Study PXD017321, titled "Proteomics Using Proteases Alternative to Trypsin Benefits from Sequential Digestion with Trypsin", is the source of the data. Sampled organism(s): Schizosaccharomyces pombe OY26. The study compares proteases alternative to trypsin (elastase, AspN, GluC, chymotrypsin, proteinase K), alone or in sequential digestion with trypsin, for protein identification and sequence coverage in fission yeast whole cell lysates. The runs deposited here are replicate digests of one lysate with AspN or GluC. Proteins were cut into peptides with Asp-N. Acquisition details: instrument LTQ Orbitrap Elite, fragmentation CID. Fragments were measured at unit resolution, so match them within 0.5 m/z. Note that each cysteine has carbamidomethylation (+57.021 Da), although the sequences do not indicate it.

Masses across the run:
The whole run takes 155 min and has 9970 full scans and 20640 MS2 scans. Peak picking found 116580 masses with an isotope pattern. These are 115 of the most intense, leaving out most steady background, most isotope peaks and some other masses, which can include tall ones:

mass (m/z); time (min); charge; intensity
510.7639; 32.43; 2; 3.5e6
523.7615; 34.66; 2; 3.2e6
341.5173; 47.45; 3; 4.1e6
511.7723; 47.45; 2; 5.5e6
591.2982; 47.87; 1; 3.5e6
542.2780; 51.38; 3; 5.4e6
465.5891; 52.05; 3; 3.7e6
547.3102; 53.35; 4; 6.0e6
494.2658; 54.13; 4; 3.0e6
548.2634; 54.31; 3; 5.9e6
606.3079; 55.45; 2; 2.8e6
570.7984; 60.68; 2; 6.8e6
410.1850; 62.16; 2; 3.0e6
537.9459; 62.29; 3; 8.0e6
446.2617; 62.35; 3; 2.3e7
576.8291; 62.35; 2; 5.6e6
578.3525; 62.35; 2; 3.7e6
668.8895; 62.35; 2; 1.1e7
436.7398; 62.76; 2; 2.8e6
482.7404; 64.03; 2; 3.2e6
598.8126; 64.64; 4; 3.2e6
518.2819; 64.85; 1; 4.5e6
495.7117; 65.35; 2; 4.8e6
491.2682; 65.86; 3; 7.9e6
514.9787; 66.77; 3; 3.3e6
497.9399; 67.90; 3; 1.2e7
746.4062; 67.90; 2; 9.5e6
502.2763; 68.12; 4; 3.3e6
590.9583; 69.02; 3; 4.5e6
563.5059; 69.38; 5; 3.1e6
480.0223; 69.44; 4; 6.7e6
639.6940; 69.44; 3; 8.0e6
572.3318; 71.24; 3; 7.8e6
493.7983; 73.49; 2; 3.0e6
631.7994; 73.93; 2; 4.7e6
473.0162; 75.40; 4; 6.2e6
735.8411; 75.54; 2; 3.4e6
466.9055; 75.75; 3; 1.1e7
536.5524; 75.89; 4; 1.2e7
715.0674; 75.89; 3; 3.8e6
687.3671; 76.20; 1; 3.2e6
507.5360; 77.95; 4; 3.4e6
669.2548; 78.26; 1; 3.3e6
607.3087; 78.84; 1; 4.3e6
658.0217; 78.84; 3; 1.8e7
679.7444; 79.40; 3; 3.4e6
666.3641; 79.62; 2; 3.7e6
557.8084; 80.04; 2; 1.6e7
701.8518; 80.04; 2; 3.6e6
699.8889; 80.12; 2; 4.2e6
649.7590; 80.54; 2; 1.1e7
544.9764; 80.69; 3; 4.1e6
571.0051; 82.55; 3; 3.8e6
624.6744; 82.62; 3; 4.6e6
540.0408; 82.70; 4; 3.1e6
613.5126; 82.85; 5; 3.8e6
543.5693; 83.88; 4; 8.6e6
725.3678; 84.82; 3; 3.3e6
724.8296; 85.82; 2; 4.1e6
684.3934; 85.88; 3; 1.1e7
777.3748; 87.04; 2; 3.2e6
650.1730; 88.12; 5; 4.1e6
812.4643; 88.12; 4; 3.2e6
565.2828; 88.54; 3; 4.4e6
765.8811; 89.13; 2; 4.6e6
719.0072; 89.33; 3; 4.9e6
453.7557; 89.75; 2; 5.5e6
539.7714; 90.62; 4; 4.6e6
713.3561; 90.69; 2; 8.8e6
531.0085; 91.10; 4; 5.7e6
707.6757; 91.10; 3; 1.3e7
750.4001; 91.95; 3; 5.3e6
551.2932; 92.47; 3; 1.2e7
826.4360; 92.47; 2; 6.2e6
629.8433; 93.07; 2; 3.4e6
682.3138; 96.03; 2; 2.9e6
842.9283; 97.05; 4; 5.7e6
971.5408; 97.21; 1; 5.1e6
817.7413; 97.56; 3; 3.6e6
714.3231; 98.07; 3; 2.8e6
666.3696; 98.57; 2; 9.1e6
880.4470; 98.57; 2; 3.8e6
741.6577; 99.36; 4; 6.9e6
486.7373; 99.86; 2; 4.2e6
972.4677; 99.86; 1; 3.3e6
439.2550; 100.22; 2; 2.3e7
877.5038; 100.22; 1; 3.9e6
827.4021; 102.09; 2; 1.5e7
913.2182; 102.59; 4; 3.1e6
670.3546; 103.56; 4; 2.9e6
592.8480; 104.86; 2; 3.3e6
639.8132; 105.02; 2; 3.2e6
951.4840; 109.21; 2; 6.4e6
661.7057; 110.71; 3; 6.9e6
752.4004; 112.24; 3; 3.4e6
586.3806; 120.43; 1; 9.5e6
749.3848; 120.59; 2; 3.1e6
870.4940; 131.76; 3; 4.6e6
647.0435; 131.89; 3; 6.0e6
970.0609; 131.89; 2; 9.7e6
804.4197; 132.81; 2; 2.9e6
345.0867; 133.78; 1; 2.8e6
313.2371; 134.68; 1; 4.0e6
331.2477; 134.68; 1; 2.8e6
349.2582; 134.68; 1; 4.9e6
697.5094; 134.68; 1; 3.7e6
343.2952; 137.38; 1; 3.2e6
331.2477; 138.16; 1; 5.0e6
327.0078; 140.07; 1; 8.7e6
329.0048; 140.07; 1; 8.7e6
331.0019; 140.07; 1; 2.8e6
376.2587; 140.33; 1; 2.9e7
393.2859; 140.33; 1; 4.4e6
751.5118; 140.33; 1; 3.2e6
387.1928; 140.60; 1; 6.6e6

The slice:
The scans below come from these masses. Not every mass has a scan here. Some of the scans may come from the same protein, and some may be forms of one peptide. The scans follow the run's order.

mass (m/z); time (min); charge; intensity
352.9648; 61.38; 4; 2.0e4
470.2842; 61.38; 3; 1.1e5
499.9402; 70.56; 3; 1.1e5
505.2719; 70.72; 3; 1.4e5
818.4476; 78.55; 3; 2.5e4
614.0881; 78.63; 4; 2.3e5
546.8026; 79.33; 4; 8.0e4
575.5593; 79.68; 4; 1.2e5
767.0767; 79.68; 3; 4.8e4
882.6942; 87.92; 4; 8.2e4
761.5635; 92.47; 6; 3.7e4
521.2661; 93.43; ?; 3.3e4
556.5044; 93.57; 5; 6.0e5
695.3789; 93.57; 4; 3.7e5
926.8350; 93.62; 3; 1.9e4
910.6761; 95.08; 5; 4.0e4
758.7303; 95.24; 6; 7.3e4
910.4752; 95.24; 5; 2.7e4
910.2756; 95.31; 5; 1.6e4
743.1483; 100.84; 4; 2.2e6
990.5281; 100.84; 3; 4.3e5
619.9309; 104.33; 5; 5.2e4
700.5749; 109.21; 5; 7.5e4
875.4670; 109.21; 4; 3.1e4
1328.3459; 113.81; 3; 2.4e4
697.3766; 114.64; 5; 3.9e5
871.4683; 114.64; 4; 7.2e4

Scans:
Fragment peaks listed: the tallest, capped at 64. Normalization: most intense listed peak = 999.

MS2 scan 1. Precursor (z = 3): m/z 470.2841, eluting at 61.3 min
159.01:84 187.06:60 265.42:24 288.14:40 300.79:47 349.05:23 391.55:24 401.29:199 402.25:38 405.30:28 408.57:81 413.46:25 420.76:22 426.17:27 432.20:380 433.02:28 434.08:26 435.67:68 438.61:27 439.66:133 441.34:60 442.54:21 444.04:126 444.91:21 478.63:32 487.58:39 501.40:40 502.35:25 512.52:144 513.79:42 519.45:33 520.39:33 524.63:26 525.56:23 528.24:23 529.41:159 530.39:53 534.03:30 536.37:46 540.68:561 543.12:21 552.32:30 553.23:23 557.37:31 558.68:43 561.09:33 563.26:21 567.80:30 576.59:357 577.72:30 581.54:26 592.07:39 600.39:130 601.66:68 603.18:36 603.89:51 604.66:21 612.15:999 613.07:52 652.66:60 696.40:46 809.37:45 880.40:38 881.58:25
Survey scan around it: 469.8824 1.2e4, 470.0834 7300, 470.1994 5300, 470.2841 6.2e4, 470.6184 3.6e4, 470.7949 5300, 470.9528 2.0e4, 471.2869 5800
Fragment annotation:
m/z 288.14: y2
m/z 401.29: y3
m/z 529.41: y4
m/z 600.39: y5
m/z 519.45: y9++
m/z 576.59: y10++
m/z 612.15: y11++
m/z 408.57: y11+++
m/z 187.06: b2
m/z 528.24: b5
m/z 696.40: b7
m/z 809.37: b8
m/z 405.30: b8++
m/z 880.40: b9
m/z 159.01: a2
m/z 402.25: y3 isotope
m/z 530.39: y4 isotope
Best match: DAANRPALAKLLR
Match confidence: 0.99
Next best: none
From: Heat shock protein 90 homolog (swo1, P41887)

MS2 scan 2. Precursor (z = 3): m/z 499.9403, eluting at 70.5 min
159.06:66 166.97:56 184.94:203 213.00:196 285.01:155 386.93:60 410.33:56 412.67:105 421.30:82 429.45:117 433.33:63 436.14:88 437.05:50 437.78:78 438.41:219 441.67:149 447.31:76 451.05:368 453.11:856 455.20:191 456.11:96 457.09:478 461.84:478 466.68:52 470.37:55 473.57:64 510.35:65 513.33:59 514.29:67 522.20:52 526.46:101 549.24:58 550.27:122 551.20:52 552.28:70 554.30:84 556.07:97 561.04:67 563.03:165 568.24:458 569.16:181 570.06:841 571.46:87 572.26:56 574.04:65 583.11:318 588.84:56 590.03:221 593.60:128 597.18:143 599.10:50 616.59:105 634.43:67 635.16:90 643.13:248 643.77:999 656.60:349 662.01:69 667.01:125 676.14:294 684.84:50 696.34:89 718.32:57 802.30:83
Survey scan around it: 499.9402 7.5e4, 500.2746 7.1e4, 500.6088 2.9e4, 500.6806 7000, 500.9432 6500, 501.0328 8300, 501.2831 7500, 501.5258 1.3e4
Fragment annotation:
m/z 285.01: y2
m/z 455.20: y4
m/z 568.24: y5
m/z 696.34: y6
m/z 526.46: y9++
m/z 570.06: y10++
m/z 643.77: y11++
m/z 429.45: y11+++
m/z 453.11: y12+++
m/z 213.00: b2
m/z 802.30: b7
m/z 522.20: b9++
m/z 676.14: b12++
m/z 451.05: b12+++
m/z 550.27: y5-H2O
m/z 667.01: b12-H2O++
m/z 184.94: a2
m/z 551.20: y5-H2O isotope
m/z 569.16: y5 isotope
Best match: [+26.0157]-DAFSKNLKLGIHE
Match confidence: 0.75
Next best: none
From: Heat shock protein 90 homolog (swo1, P41887), if the peptide is right

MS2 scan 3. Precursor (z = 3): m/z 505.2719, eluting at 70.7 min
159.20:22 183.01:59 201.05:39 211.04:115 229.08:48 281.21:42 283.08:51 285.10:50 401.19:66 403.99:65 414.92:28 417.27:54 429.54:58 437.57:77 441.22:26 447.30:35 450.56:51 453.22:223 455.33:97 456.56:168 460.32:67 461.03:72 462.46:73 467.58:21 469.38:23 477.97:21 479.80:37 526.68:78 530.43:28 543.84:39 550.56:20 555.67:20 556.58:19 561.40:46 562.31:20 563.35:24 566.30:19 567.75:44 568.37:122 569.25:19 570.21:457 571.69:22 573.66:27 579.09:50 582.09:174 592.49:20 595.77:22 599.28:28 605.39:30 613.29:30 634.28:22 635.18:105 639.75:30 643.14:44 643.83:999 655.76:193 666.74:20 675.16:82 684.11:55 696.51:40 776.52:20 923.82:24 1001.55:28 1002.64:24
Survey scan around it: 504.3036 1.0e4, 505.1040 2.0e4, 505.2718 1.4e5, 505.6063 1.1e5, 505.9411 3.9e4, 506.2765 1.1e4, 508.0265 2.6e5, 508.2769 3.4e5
Fragment annotation:
m/z 285.10: y2
m/z 455.33: y4
m/z 568.37: y5
m/z 696.51: y6
m/z 462.46: y8++
m/z 570.21: y10++
m/z 643.83: y11++
m/z 229.08: b2
m/z 530.43: b9++
m/z 684.11: b12++
m/z 456.56: b12+++
m/z 635.18: y11-NH3++
m/z 211.04: b2-H2O
m/z 675.16: b12-H2O++
m/z 201.05: a2
m/z 453.22: y12+++ or y8-H2O++
m/z 569.25: y5 isotope
Best match: [+42.0106]-DAFSKNLKLGIHE
Match confidence: 0.80
Next best: none
From: Heat shock protein 90 homolog (swo1, P41887), if the peptide is right

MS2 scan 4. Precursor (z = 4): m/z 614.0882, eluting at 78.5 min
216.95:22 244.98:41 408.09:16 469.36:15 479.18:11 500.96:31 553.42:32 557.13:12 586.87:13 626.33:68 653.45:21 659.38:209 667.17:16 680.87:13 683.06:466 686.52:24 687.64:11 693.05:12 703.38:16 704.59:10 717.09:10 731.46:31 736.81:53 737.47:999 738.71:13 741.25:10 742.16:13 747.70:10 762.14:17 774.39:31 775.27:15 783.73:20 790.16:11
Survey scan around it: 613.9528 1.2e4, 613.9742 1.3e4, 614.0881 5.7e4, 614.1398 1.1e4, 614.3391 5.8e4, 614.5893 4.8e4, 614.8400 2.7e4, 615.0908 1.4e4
Fragment annotation:
m/z 500.96: y9++
m/z 626.33: y16+++
m/z 659.38: y17+++
m/z 683.06: y18+++
m/z 737.47: y19+++
m/z 244.98: b2
m/z 216.95: a2
Best match: DEYAVTQLKEFEGKKLVNITK
Match confidence: 0.90
Next best: none
From: Heat shock protein 90 homolog (swo1, P41887)

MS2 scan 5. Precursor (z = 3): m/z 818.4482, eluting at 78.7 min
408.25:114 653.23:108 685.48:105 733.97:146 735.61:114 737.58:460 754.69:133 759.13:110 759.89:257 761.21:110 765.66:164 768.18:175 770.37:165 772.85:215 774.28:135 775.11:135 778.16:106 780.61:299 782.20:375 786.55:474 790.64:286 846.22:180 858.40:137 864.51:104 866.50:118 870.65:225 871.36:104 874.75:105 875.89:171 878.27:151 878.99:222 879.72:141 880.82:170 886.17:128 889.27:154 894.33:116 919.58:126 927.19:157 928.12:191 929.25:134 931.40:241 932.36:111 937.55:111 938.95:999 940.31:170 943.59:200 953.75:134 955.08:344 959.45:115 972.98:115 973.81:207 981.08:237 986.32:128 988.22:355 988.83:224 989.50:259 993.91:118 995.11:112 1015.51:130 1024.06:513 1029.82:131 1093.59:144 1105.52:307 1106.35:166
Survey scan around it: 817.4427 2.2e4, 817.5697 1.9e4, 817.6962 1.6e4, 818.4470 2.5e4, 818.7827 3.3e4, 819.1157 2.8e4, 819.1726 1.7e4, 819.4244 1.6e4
Fragment annotation:
m/z 943.59: y8
m/z 938.95: y16++
m/z 988.22: y17++
m/z 1024.06: y18++
m/z 1105.52: y19++
m/z 737.58: y19+++
m/z 408.25: b3 or y7++
Best match: DEYAVTQLKEFEGKKLVNITK
Match confidence: 0.90
Next best: none
From: Heat shock protein 90 homolog (swo1, P41887)

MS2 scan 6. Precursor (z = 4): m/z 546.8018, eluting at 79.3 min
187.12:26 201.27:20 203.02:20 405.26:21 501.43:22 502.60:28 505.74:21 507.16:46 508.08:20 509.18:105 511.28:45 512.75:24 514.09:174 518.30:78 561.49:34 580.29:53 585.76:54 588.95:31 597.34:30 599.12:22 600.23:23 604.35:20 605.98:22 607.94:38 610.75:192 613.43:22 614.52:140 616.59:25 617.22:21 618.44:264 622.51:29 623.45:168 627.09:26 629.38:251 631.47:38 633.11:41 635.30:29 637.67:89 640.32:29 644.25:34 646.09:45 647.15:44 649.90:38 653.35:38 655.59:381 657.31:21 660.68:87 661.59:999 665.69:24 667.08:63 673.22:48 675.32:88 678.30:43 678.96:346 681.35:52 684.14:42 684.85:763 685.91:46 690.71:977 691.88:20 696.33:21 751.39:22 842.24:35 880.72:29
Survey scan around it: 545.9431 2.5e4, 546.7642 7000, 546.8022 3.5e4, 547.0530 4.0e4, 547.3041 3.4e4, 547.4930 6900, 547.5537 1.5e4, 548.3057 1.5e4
Fragment annotation:
m/z 203.02: y2
m/z 588.95: y10++
m/z 187.12: b2
m/z 696.33: b7
m/z 623.45: b17+++
m/z 661.59: b18+++
m/z 690.71: y19+++ or b19+++
Best match: DAANRPALAKLLRYNSLNSP
Match confidence: 0.99
Next best: none
From: Heat shock protein 90 homolog (swo1, P41887)

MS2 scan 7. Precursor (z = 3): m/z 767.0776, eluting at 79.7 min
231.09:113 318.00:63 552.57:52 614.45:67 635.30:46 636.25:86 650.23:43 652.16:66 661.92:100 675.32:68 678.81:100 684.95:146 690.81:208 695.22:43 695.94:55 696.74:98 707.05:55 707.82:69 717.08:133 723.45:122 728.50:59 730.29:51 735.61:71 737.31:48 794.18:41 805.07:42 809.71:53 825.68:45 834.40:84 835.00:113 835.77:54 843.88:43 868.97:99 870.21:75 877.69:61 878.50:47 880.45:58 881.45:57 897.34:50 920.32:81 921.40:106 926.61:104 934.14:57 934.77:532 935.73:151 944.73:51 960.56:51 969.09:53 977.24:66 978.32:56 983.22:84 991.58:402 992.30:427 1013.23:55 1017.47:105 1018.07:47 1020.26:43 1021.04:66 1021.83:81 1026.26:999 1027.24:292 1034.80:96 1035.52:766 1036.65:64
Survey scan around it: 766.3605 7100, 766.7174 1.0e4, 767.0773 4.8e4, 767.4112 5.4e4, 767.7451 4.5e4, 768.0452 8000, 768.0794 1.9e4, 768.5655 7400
Fragment annotation:
m/z 231.09: y2
m/z 318.00: y3
m/z 1021.83: y18++
m/z 880.45: b9
m/z 695.94: b13++
m/z 834.40: b15++
m/z 934.77: b17++
m/z 991.58: b18++
m/z 1035.52: b19++
m/z 868.97: b16-H2O++
m/z 1026.26: b19-H2O++
Best match: DAANRPALAKLLRYNSLNSPD
Match confidence: 0.99
Next best: none
From: Heat shock protein 90 homolog (swo1, P41887)

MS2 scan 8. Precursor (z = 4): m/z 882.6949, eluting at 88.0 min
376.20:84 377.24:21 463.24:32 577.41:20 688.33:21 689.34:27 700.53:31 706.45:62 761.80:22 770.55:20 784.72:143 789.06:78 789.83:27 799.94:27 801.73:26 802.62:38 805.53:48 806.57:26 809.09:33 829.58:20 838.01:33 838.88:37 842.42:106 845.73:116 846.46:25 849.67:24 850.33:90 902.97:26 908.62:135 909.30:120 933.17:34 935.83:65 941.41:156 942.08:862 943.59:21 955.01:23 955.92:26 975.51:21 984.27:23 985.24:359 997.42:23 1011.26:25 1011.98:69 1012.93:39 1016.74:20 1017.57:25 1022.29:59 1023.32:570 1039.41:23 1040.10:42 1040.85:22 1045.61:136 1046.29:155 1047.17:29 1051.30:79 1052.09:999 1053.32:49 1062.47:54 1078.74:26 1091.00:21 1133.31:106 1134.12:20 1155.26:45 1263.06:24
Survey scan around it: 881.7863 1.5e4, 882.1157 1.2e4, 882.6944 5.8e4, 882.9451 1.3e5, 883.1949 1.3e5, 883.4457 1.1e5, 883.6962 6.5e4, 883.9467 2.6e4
Fragment annotation:
m/z 376.20: y3
m/z 463.24: y4
m/z 577.41: y5
m/z 706.45: y6
m/z 805.53: y7
m/z 1022.29: y18++
m/z 849.67: b7
m/z 955.01: b15++
m/z 1155.26: b19++
m/z 842.42: b21+++
m/z 908.62: b23+++
m/z 1133.31: b29+++
m/z 377.24: y3 isotope
m/z 806.57: y7 isotope
Best match: DYITKMPEHQKNIYFITGESKQAVENSPFL
Match confidence: 0.99
Next best: none
From: Heat shock protein 90 homolog (swo1, P41887)

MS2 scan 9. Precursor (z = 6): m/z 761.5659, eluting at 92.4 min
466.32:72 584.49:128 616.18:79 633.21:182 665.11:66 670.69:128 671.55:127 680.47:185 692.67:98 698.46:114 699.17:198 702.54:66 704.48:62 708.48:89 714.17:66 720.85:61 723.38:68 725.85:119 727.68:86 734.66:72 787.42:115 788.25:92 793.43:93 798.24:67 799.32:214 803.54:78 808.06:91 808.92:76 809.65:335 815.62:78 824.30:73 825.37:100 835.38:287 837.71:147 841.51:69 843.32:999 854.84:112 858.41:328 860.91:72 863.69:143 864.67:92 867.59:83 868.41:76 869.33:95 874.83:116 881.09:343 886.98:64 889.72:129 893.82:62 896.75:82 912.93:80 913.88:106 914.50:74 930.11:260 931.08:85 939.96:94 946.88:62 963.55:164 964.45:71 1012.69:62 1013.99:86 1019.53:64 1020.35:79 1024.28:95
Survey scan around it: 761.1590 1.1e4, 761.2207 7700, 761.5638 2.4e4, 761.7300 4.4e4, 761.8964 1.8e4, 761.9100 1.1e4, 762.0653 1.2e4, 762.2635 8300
Fragment annotation:
m/z 863.69: y14++
m/z 808.06: b13++
m/z 889.72: b14++
m/z 1019.53: b16++
Best match: DYITKM[+15.9949]PEHQKNIYFITGESKQAVENSPFLEIFRAKKF at M+1
Match confidence: 0.55
Next best: none
From: Heat shock protein 90 homolog (swo1, P41887), if the peptide is right

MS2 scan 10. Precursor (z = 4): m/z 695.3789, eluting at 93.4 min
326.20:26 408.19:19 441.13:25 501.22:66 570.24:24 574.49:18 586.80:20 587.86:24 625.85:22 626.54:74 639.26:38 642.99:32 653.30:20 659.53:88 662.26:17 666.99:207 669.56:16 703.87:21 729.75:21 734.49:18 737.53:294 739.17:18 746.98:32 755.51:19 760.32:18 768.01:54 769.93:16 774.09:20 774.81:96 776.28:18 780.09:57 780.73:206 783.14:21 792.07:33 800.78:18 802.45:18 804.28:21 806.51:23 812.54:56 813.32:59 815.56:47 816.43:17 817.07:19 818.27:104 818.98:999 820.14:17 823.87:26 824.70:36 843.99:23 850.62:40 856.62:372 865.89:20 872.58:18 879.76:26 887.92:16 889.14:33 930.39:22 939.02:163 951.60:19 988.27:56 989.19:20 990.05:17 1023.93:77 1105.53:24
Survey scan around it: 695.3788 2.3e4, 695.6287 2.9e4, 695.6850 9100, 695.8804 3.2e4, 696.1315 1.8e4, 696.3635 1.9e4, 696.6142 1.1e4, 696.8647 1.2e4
Against scan 4, the neutral mass is about 325.16 Da heavier. Shared peaks include scan 4's y17+++ and y19+++. Moved by the same mass: scan 4's b2 to 570.24 (b5 here).
Fragment annotation:
m/z 815.56: y7
m/z 939.02: y16++
m/z 988.27: y17++
m/z 659.53: y17+++
m/z 737.53: y19+++
m/z 856.62: y22+++
m/z 326.20: b3
m/z 441.13: b4
m/z 570.24: b5
m/z 804.28: b7
m/z 816.43: y7 isotope
Best match: DPIDEYAVTQLKEFEGKKLVNITK
Match confidence: 0.99
Next best: none
From: Heat shock protein 90 homolog (swo1, P41887)

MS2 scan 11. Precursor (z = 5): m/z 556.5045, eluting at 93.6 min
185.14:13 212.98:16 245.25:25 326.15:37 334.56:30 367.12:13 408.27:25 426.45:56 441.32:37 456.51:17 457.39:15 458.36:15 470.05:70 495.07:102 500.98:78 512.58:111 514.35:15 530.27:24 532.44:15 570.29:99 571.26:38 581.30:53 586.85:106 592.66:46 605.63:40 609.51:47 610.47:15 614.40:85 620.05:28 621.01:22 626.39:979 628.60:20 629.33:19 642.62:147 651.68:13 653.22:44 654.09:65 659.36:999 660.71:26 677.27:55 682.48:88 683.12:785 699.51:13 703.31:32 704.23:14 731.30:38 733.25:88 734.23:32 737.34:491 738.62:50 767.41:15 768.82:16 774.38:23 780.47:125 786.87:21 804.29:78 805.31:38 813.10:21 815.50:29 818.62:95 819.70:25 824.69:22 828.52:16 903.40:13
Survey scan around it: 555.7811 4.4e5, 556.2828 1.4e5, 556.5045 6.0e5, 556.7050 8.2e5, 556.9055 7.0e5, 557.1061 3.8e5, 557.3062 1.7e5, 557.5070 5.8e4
Same neutral mass as scan 10, in a different charge state and at about the same time. Recurring here: scan 10's b3, b4, b5, b7, y7, y17+++ and y19+++.
Fragment annotation:
m/z 815.50: y7
m/z 703.31: y12++
m/z 626.39: y16+++
m/z 659.36: y17+++
m/z 683.12: y18+++
m/z 737.34: y19+++
m/z 780.47: y20+++
m/z 818.62: y21+++
m/z 326.15: b3
m/z 441.32: b4
m/z 570.29: b5
m/z 733.25: b6
m/z 804.29: b7
m/z 571.26: b5 isotope
m/z 734.23: b6 isotope
m/z 805.31: b7 isotope
Best match: DPIDEYAVTQLKEFEGKKLVNITK
Match confidence: 0.99
Next best: none
From: Heat shock protein 90 homolog (swo1, P41887)

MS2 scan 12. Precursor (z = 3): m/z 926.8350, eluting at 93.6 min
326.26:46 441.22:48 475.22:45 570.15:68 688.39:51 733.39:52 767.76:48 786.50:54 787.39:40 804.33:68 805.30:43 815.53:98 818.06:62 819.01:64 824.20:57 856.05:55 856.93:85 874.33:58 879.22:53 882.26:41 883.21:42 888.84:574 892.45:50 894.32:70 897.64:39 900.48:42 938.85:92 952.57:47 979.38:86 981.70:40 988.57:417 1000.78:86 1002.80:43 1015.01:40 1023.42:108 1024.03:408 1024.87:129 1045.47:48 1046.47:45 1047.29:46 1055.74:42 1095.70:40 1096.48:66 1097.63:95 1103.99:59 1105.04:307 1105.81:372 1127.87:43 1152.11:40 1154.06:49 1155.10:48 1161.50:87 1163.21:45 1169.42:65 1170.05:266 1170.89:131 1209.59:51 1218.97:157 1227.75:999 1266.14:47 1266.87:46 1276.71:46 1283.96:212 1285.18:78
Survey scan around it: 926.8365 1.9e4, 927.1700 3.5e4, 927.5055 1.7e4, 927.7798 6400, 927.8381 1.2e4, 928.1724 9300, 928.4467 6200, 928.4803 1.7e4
The same neutral mass as scan 11, in a different charge state and at about the same time. Recurring here: scan 11's b3, b4, b5, b6, b7 and y7.
Fragment annotation:
m/z 475.22: y4
m/z 815.53: y7
m/z 1000.78: y9
m/z 1276.71: y11
m/z 824.20: y14++
m/z 938.85: y16++
m/z 988.57: y17++
m/z 1024.03: y18++
m/z 1105.04: y19++
m/z 1170.05: y20++
m/z 1283.96: y22++
m/z 888.84: y23+++
m/z 326.26: b3
m/z 441.22: b4
m/z 570.15: b5
m/z 733.39: b6
m/z 804.33: b7
m/z 1209.59: b21++
m/z 1266.14: b22++
m/z 1218.97: y21-NH3++
m/z 979.38: y17-H2O++ or y17-NH3++
m/z 805.30: b7 isotope
Best match: DPIDEYAVTQLKEFEGKKLVNITK
Match confidence: 0.99
Next best: none
From: Heat shock protein 90 homolog (swo1, P41887)

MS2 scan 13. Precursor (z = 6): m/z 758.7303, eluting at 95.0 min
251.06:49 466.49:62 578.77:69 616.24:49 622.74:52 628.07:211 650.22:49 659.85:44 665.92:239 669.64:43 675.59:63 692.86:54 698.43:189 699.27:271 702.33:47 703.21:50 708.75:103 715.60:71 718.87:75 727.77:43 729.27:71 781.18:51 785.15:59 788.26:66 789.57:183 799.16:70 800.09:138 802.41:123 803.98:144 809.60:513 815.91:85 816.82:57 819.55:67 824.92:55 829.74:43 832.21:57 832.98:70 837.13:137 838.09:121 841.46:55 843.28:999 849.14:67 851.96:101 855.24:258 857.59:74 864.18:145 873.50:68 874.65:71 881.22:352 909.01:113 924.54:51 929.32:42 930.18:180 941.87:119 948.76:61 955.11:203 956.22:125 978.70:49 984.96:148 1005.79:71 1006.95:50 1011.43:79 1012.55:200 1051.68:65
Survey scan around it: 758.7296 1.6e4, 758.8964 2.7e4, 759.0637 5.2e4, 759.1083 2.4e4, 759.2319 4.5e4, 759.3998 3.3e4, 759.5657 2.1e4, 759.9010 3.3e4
Fragment annotation:
m/z 698.43: y11++
m/z 1012.55: y17++
m/z 809.60: y21+++
m/z 843.28: y22+++
m/z 800.09: b13++
m/z 955.11: b15++
m/z 941.87: b24+++
m/z 251.06: a2
Best match: DYITKMPEHQKNIYFITGESKQAVENSPFLEIFRAKKF
Match confidence: 0.90
Next best: none
From: Heat shock protein 90 homolog (swo1, P41887)

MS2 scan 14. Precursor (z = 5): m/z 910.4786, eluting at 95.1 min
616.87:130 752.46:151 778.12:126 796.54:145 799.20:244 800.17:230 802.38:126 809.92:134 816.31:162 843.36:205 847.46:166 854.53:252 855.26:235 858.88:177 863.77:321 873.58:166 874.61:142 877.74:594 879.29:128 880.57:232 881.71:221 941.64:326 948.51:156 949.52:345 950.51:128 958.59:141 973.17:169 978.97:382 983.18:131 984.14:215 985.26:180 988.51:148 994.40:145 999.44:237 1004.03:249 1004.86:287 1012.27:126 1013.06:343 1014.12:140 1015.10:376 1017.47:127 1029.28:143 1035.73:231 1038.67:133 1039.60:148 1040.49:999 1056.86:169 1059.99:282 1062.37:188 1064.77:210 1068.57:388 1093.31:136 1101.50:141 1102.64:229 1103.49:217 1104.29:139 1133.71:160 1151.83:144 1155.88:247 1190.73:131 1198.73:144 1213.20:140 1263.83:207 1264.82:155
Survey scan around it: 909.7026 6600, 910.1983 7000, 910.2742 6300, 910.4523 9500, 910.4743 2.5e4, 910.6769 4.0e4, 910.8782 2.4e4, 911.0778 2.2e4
Fragment annotation:
m/z 796.54: y6
m/z 1038.67: y8
m/z 1151.83: y9
m/z 863.77: y14++
m/z 1213.20: y21++
m/z 1263.83: y22++
m/z 752.46: b6
m/z 1198.73: b20++
m/z 941.64: b24+++
m/z 1133.71: y9-H2O
Best match: DYITKMPEHQKNIYFITGESKQAVENSPFLEIFRAKKF at M+1
Match confidence: 0.85
Next best: none
From: Heat shock protein 90 homolog (swo1, P41887)

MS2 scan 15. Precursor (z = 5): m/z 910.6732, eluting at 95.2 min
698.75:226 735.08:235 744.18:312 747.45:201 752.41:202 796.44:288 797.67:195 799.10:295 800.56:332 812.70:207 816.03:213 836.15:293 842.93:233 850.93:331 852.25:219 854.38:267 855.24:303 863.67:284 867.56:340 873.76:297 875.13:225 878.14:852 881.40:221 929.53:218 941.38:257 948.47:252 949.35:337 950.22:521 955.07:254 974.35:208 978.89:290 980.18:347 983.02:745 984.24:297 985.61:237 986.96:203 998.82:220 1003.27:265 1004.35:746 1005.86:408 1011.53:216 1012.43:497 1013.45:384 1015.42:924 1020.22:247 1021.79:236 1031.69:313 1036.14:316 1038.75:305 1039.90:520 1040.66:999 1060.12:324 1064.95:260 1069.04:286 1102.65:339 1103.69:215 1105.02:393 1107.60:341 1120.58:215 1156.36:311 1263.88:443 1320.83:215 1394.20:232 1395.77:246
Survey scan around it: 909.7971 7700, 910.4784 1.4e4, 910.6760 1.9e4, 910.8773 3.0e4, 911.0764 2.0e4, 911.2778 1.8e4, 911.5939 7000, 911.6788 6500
Fragment annotation:
m/z 796.44: y6
m/z 1038.75: y8
m/z 1395.77: y11
m/z 799.10: y13++
m/z 863.67: y14++
m/z 1120.58: y19++
m/z 1320.83: y23++
m/z 1394.20: y24++
m/z 1060.12: y27+++
m/z 1102.65: y28+++
m/z 752.41: b6
m/z 955.07: b15++
m/z 1011.53: b16++
Best match: DYITKMPEHQKNIYFITGESKQ[+0.9840]AVENSPFLEIFRAKKF at M+1
Match confidence: 0.35
Next best: DYITKMPEHQKNIYFITGESKQAVEN[+0.9840]SPFLEIFRAKKF at M+1 [0.20]; DYITKMPEHQKNIYFITGESKQAVENSPFLEIFRAKKF at M+2 [0.20]; DYITKMPEHQKN[+0.9840]IYFITGESKQAVENSPFLEIFRAKKF at M+1 [0.05]
Deamidation and a 13C precursor both add about 1 Da.
From: Heat shock protein 90 homolog (swo1, P41887)

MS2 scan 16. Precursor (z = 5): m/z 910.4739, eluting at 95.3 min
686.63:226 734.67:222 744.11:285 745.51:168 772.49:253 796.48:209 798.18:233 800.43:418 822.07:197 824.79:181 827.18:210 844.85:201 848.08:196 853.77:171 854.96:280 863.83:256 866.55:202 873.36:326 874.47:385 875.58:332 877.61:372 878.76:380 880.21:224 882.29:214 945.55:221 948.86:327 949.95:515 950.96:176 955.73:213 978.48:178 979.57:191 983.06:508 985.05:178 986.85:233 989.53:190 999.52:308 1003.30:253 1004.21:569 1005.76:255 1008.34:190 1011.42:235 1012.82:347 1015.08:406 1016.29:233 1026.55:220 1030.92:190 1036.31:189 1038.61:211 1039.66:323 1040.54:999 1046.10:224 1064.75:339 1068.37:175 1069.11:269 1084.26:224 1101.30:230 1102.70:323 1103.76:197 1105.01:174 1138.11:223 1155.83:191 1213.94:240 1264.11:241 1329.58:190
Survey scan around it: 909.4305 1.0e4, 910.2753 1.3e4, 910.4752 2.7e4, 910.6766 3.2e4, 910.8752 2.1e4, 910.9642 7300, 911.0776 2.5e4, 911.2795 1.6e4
Fragment annotation:
m/z 796.48: y6
m/z 1038.61: y8
m/z 1012.82: y17++
m/z 978.48: b8
m/z 686.63: b11++
Best match: DYITKMPEHQKNIYFITGESKQAVENSPFLEIFRAKKF at M+1
Match confidence: 0.20
Next best: DYITKMPEHQKNIYFITGESKQAVEN[+0.9840]SPFLEIFRAKKF [0.10]
From: Heat shock protein 90 homolog (swo1, P41887), if the peptide is right

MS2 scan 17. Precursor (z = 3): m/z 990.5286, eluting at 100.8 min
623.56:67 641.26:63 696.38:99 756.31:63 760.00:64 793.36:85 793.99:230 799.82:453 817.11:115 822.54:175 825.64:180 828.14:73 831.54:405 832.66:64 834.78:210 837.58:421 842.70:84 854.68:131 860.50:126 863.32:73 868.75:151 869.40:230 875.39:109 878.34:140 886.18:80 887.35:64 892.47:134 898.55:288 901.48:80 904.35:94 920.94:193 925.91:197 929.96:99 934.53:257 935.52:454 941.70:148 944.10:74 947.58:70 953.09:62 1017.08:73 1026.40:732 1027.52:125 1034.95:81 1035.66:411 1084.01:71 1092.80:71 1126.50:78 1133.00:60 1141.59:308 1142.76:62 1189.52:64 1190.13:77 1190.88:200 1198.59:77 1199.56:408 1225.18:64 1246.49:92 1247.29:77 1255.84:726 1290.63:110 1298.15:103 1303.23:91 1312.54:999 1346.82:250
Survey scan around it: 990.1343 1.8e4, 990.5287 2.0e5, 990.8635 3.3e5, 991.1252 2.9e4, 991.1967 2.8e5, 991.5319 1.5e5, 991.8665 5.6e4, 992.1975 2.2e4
Against scan 7, the neutral mass is about 670.35 Da heavier. The peaks in common include scan 7's b15++ and b17++. Moved by the same mass: that scan's y2 to 901.48 (y8 here).
Fragment annotation:
m/z 901.48: y8
m/z 868.75: y15++
m/z 696.38: b7
m/z 834.78: b15++
m/z 878.34: b16++
m/z 934.53: b17++
m/z 1034.95: b19++
m/z 1141.59: b21++
m/z 799.82: b22+++
m/z 941.70: b26+++
m/z 825.64: b15-H2O++
Best match: DAANRPALAKLLRYNSLNSPDDLISLE
Match confidence: 0.90
Next best: none
From: Heat shock protein 90 homolog (swo1, P41887)

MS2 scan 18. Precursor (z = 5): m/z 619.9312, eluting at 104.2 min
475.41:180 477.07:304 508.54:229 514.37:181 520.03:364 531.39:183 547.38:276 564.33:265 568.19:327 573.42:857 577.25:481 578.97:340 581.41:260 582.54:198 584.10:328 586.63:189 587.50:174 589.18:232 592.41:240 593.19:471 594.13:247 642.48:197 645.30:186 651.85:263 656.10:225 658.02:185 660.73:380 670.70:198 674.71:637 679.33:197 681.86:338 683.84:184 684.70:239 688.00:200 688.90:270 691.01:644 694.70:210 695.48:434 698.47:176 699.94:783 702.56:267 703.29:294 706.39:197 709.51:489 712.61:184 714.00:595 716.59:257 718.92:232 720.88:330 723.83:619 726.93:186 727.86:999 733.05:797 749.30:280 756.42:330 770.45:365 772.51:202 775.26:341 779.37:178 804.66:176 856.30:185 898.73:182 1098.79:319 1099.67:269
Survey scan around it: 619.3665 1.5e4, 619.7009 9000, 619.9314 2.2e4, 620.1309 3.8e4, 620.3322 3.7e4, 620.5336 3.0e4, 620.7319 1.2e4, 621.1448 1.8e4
Fragment annotation:
m/z 531.39: y5
m/z 772.51: y7
m/z 770.45: y13++
m/z 573.42: b5
m/z 1098.79: b18++
Best match: DEEKAAREKLEKEYEEFAKQLKTILG
Match confidence: 0.90
Next best: none
From: Heat shock protein 90 homolog (swo1, P41887)

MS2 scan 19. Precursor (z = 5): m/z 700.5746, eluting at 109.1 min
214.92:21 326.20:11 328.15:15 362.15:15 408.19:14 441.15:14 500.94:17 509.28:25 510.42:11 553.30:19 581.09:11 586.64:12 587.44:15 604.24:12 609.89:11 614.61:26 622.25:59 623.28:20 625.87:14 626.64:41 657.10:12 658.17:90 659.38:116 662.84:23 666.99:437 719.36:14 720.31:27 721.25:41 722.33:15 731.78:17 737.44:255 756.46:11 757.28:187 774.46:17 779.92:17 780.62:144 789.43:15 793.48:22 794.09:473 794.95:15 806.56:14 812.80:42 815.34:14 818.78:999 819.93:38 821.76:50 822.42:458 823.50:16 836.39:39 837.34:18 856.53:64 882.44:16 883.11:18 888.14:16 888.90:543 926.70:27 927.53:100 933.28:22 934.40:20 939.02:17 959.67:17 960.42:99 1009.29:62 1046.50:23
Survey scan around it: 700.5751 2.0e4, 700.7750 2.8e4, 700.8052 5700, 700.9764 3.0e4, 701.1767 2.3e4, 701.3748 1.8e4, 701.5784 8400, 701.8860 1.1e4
Against scan 10, this peptide measures about 720.35 Da heavier. Shared peaks include that scan's y17+++ and y19+++. Moved by the same mass: scan 10's b3 to 1046.50 (b9 here).
Fragment annotation:
m/z 659.38: y17+++
m/z 737.44: y19+++
m/z 818.78: y21+++
m/z 888.90: y23+++
m/z 214.92: b2
m/z 622.25: b5
m/z 721.25: b6
m/z 836.39: b7
m/z 933.28: b8
m/z 1046.50: b9
m/z 623.28: b5 isotope
m/z 722.33: b6 isotope
m/z 837.34: b7 isotope
Best match: DVLFM[+15.9949]VDPIDEYAVTQLKEFEGKKLVNITK
Match confidence: 0.99
Next best: none
From: Heat shock protein 90 homolog (swo1, P41887)

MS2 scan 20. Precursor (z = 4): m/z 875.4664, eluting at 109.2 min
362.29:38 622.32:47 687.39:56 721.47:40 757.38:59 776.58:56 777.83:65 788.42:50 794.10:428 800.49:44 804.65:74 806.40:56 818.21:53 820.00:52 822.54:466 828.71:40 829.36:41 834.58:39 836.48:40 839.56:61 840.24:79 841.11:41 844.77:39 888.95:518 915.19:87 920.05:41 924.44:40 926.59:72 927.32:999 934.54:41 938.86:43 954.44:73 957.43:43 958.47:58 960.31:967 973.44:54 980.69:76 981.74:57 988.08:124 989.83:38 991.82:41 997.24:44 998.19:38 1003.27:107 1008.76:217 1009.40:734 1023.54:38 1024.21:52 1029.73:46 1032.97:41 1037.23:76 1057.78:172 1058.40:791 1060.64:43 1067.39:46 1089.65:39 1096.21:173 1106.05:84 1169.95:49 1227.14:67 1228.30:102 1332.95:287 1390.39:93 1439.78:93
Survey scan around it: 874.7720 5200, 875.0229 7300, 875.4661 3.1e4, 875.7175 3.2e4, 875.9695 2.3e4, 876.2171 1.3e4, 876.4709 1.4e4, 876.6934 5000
The same neutral mass as scan 19, in a different charge state and at about the same time. The peaks in common include that scan's b5, b6, b7 and y23+++.
Fragment annotation:
m/z 687.39: y6
m/z 988.08: y17++
m/z 1023.54: y18++
m/z 1169.95: y20++
m/z 1227.14: y21++
m/z 888.95: y23+++
m/z 1439.78: y25++
m/z 960.31: y25+++
m/z 622.32: b5
m/z 721.47: b6
m/z 836.48: b7
m/z 927.32: b16++
m/z 1096.21: y19-H2O++
m/z 1008.76: b26+++ or y26+++
Best match: DVLFM[+15.9949]VDPIDEYAVTQLKEFEGKKLVNITK
Match confidence: 0.90
Next best: none
From: Heat shock protein 90 homolog (swo1, P41887)

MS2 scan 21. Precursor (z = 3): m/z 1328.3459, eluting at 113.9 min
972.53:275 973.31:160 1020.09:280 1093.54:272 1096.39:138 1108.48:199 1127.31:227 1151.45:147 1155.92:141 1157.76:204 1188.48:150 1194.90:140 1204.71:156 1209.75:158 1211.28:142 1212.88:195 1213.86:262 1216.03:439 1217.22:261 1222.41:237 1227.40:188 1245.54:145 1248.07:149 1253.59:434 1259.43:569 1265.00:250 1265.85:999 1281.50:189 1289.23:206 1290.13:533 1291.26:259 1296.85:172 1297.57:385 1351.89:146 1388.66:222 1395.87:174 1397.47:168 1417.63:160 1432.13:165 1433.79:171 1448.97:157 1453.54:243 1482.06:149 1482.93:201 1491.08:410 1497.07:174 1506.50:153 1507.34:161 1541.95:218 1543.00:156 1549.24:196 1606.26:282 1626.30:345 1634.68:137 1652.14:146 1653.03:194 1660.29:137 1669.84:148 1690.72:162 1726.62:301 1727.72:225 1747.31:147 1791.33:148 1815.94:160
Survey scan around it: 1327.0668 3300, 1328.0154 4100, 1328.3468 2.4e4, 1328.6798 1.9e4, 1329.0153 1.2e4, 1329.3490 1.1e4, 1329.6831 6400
Fragment annotation:
m/z 1297.57: y22++
m/z 1491.08: y25++
m/z 1290.13: y33+++
m/z 1388.66: b12
m/z 1815.94: b16
m/z 972.53: b17++
m/z 1093.54: b19++
m/z 1157.76: b20++
m/z 1222.41: b21++
m/z 1506.50: b25++
m/z 1541.95: b26++
m/z 1726.62: b29++
m/z 1020.09: y17++ or b18-H2O++
m/z 1669.84: b28++ or b15-NH3
Best match: DGLELEETDEEKAAREKLEKEYEEFAKQLKTILG at M+1
Match confidence: 0.90
Next best: none
From: Heat shock protein 90 homolog (swo1, P41887)

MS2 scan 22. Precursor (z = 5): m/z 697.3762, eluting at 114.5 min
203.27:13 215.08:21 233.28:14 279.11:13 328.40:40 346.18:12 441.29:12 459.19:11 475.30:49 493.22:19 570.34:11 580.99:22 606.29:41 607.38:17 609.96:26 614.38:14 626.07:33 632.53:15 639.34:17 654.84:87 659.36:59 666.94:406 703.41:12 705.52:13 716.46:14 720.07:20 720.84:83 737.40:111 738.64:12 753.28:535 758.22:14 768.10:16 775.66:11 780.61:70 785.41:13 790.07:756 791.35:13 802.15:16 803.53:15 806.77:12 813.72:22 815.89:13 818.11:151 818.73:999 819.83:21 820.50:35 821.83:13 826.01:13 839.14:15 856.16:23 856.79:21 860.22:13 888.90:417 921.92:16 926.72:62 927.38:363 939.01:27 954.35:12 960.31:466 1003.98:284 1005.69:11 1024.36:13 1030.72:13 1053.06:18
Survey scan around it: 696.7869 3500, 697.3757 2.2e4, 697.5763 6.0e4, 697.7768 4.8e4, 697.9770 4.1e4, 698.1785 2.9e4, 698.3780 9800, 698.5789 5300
Against scan 20, this peptide measures about 15.99 Da lighter. Recurring here: scan 20's y23+++ and y25+++. Shifted by that mass: that scan's b5 to 606.29, b7 to 820.50.
Fragment annotation:
m/z 626.07: y16+++
m/z 659.36: y17+++
m/z 737.40: y19+++
m/z 818.73: y21+++
m/z 856.16: y22+++
m/z 888.90: y23+++
m/z 960.31: y25+++
m/z 215.08: b2
m/z 328.40: b3
m/z 606.29: b5
m/z 820.50: b7
m/z 926.72: y8-NH3
m/z 1003.98: y26+++ or b26+++
m/z 607.38: b5 isotope
Best match: DVLFMVDPIDEYAVTQLKEFEGKKLVNITK
Match confidence: 0.99
Next best: none
From: Heat shock protein 90 homolog (swo1, P41887)

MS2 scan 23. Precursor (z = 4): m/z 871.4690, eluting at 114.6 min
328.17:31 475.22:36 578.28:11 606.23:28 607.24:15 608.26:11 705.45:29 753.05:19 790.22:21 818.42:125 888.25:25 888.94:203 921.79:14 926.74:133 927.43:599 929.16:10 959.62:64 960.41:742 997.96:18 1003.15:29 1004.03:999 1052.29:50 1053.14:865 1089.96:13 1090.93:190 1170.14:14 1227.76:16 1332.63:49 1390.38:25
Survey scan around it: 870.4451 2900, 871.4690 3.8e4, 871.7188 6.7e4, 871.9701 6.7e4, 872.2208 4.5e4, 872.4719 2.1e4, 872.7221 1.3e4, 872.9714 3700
The same neutral mass as scan 22, in a different charge state and at about the same time. Shared peaks include that scan's b3, b5, y21+++ and y23+++.
Fragment annotation:
m/z 888.25: y15++
m/z 818.42: y21+++
m/z 1332.63: y23++
m/z 888.94: y23+++
m/z 328.17: b3
m/z 606.23: b5
m/z 705.45: b6
Best match: DVLFMVDPIDEYAVTQLKEFEGKKLVNITK
Match confidence: 0.90
Next best: none
From: Heat shock protein 90 homolog (swo1, P41887)

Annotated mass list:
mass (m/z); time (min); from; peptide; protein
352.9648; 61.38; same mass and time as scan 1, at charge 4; DAANRPALAKLLR; swo1
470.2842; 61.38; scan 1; DAANRPALAKLLR; swo1
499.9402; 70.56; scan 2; [+26.0157]-DAFSKNLKLGIHE (uncertain); swo1, if the peptide is right
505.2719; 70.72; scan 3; [+42.0106]-DAFSKNLKLGIHE (uncertain); swo1, if the peptide is right
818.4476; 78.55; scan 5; DEYAVTQLKEFEGKKLVNITK; swo1
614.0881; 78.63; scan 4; DEYAVTQLKEFEGKKLVNITK; swo1
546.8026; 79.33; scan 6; DAANRPALAKLLRYNSLNSP; swo1
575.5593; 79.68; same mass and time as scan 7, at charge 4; DAANRPALAKLLRYNSLNSPD; swo1
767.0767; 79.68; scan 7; DAANRPALAKLLRYNSLNSPD; swo1
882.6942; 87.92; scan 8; DYITKMPEHQKNIYFITGESKQAVENSPFL; swo1
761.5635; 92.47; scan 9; DYITKM[+15.9949]PEHQKNIYFITGESKQAVENSPFLEIFRAKKF at M+1 (uncertain); swo1, if the peptide is right
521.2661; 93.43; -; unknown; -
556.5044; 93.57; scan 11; DPIDEYAVTQLKEFEGKKLVNITK; swo1
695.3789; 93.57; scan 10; DPIDEYAVTQLKEFEGKKLVNITK; swo1
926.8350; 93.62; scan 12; DPIDEYAVTQLKEFEGKKLVNITK; swo1
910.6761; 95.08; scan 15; DYITKMPEHQKNIYFITGESKQ[+0.9840]AVENSPFLEIFRAKKF at M+1 (uncertain); swo1
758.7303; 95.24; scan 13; DYITKMPEHQKNIYFITGESKQAVENSPFLEIFRAKKF; swo1
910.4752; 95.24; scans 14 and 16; DYITKMPEHQKNIYFITGESKQAVENSPFLEIFRAKKF at M+1; swo1
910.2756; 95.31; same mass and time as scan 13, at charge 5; DYITKMPEHQKNIYFITGESKQAVENSPFLEIFRAKKF; swo1
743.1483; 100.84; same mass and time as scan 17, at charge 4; DAANRPALAKLLRYNSLNSPDDLISLE; swo1
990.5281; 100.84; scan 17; DAANRPALAKLLRYNSLNSPDDLISLE; swo1
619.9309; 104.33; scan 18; DEEKAAREKLEKEYEEFAKQLKTILG; swo1
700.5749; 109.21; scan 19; DVLFM[+15.9949]VDPIDEYAVTQLKEFEGKKLVNITK; swo1
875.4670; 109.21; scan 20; DVLFM[+15.9949]VDPIDEYAVTQLKEFEGKKLVNITK; swo1
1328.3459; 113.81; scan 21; DGLELEETDEEKAAREKLEKEYEEFAKQLKTILG at M+1; swo1
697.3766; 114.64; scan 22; DVLFMVDPIDEYAVTQLKEFEGKKLVNITK; swo1
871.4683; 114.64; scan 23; DVLFMVDPIDEYAVTQLKEFEGKKLVNITK; swo1

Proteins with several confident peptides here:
- Scans 1, 4, 5, 6, 7, 8, 10, 11, 12, 13, 14, 15, 17, 18, 19, 20, 21, 22 and 23: 11 peptides of Heat shock protein 90 homolog (swo1, P41887). These scans cover residues 427-555 of its 704 residues. Scans 2, 3, 9 and 16 may belong here too.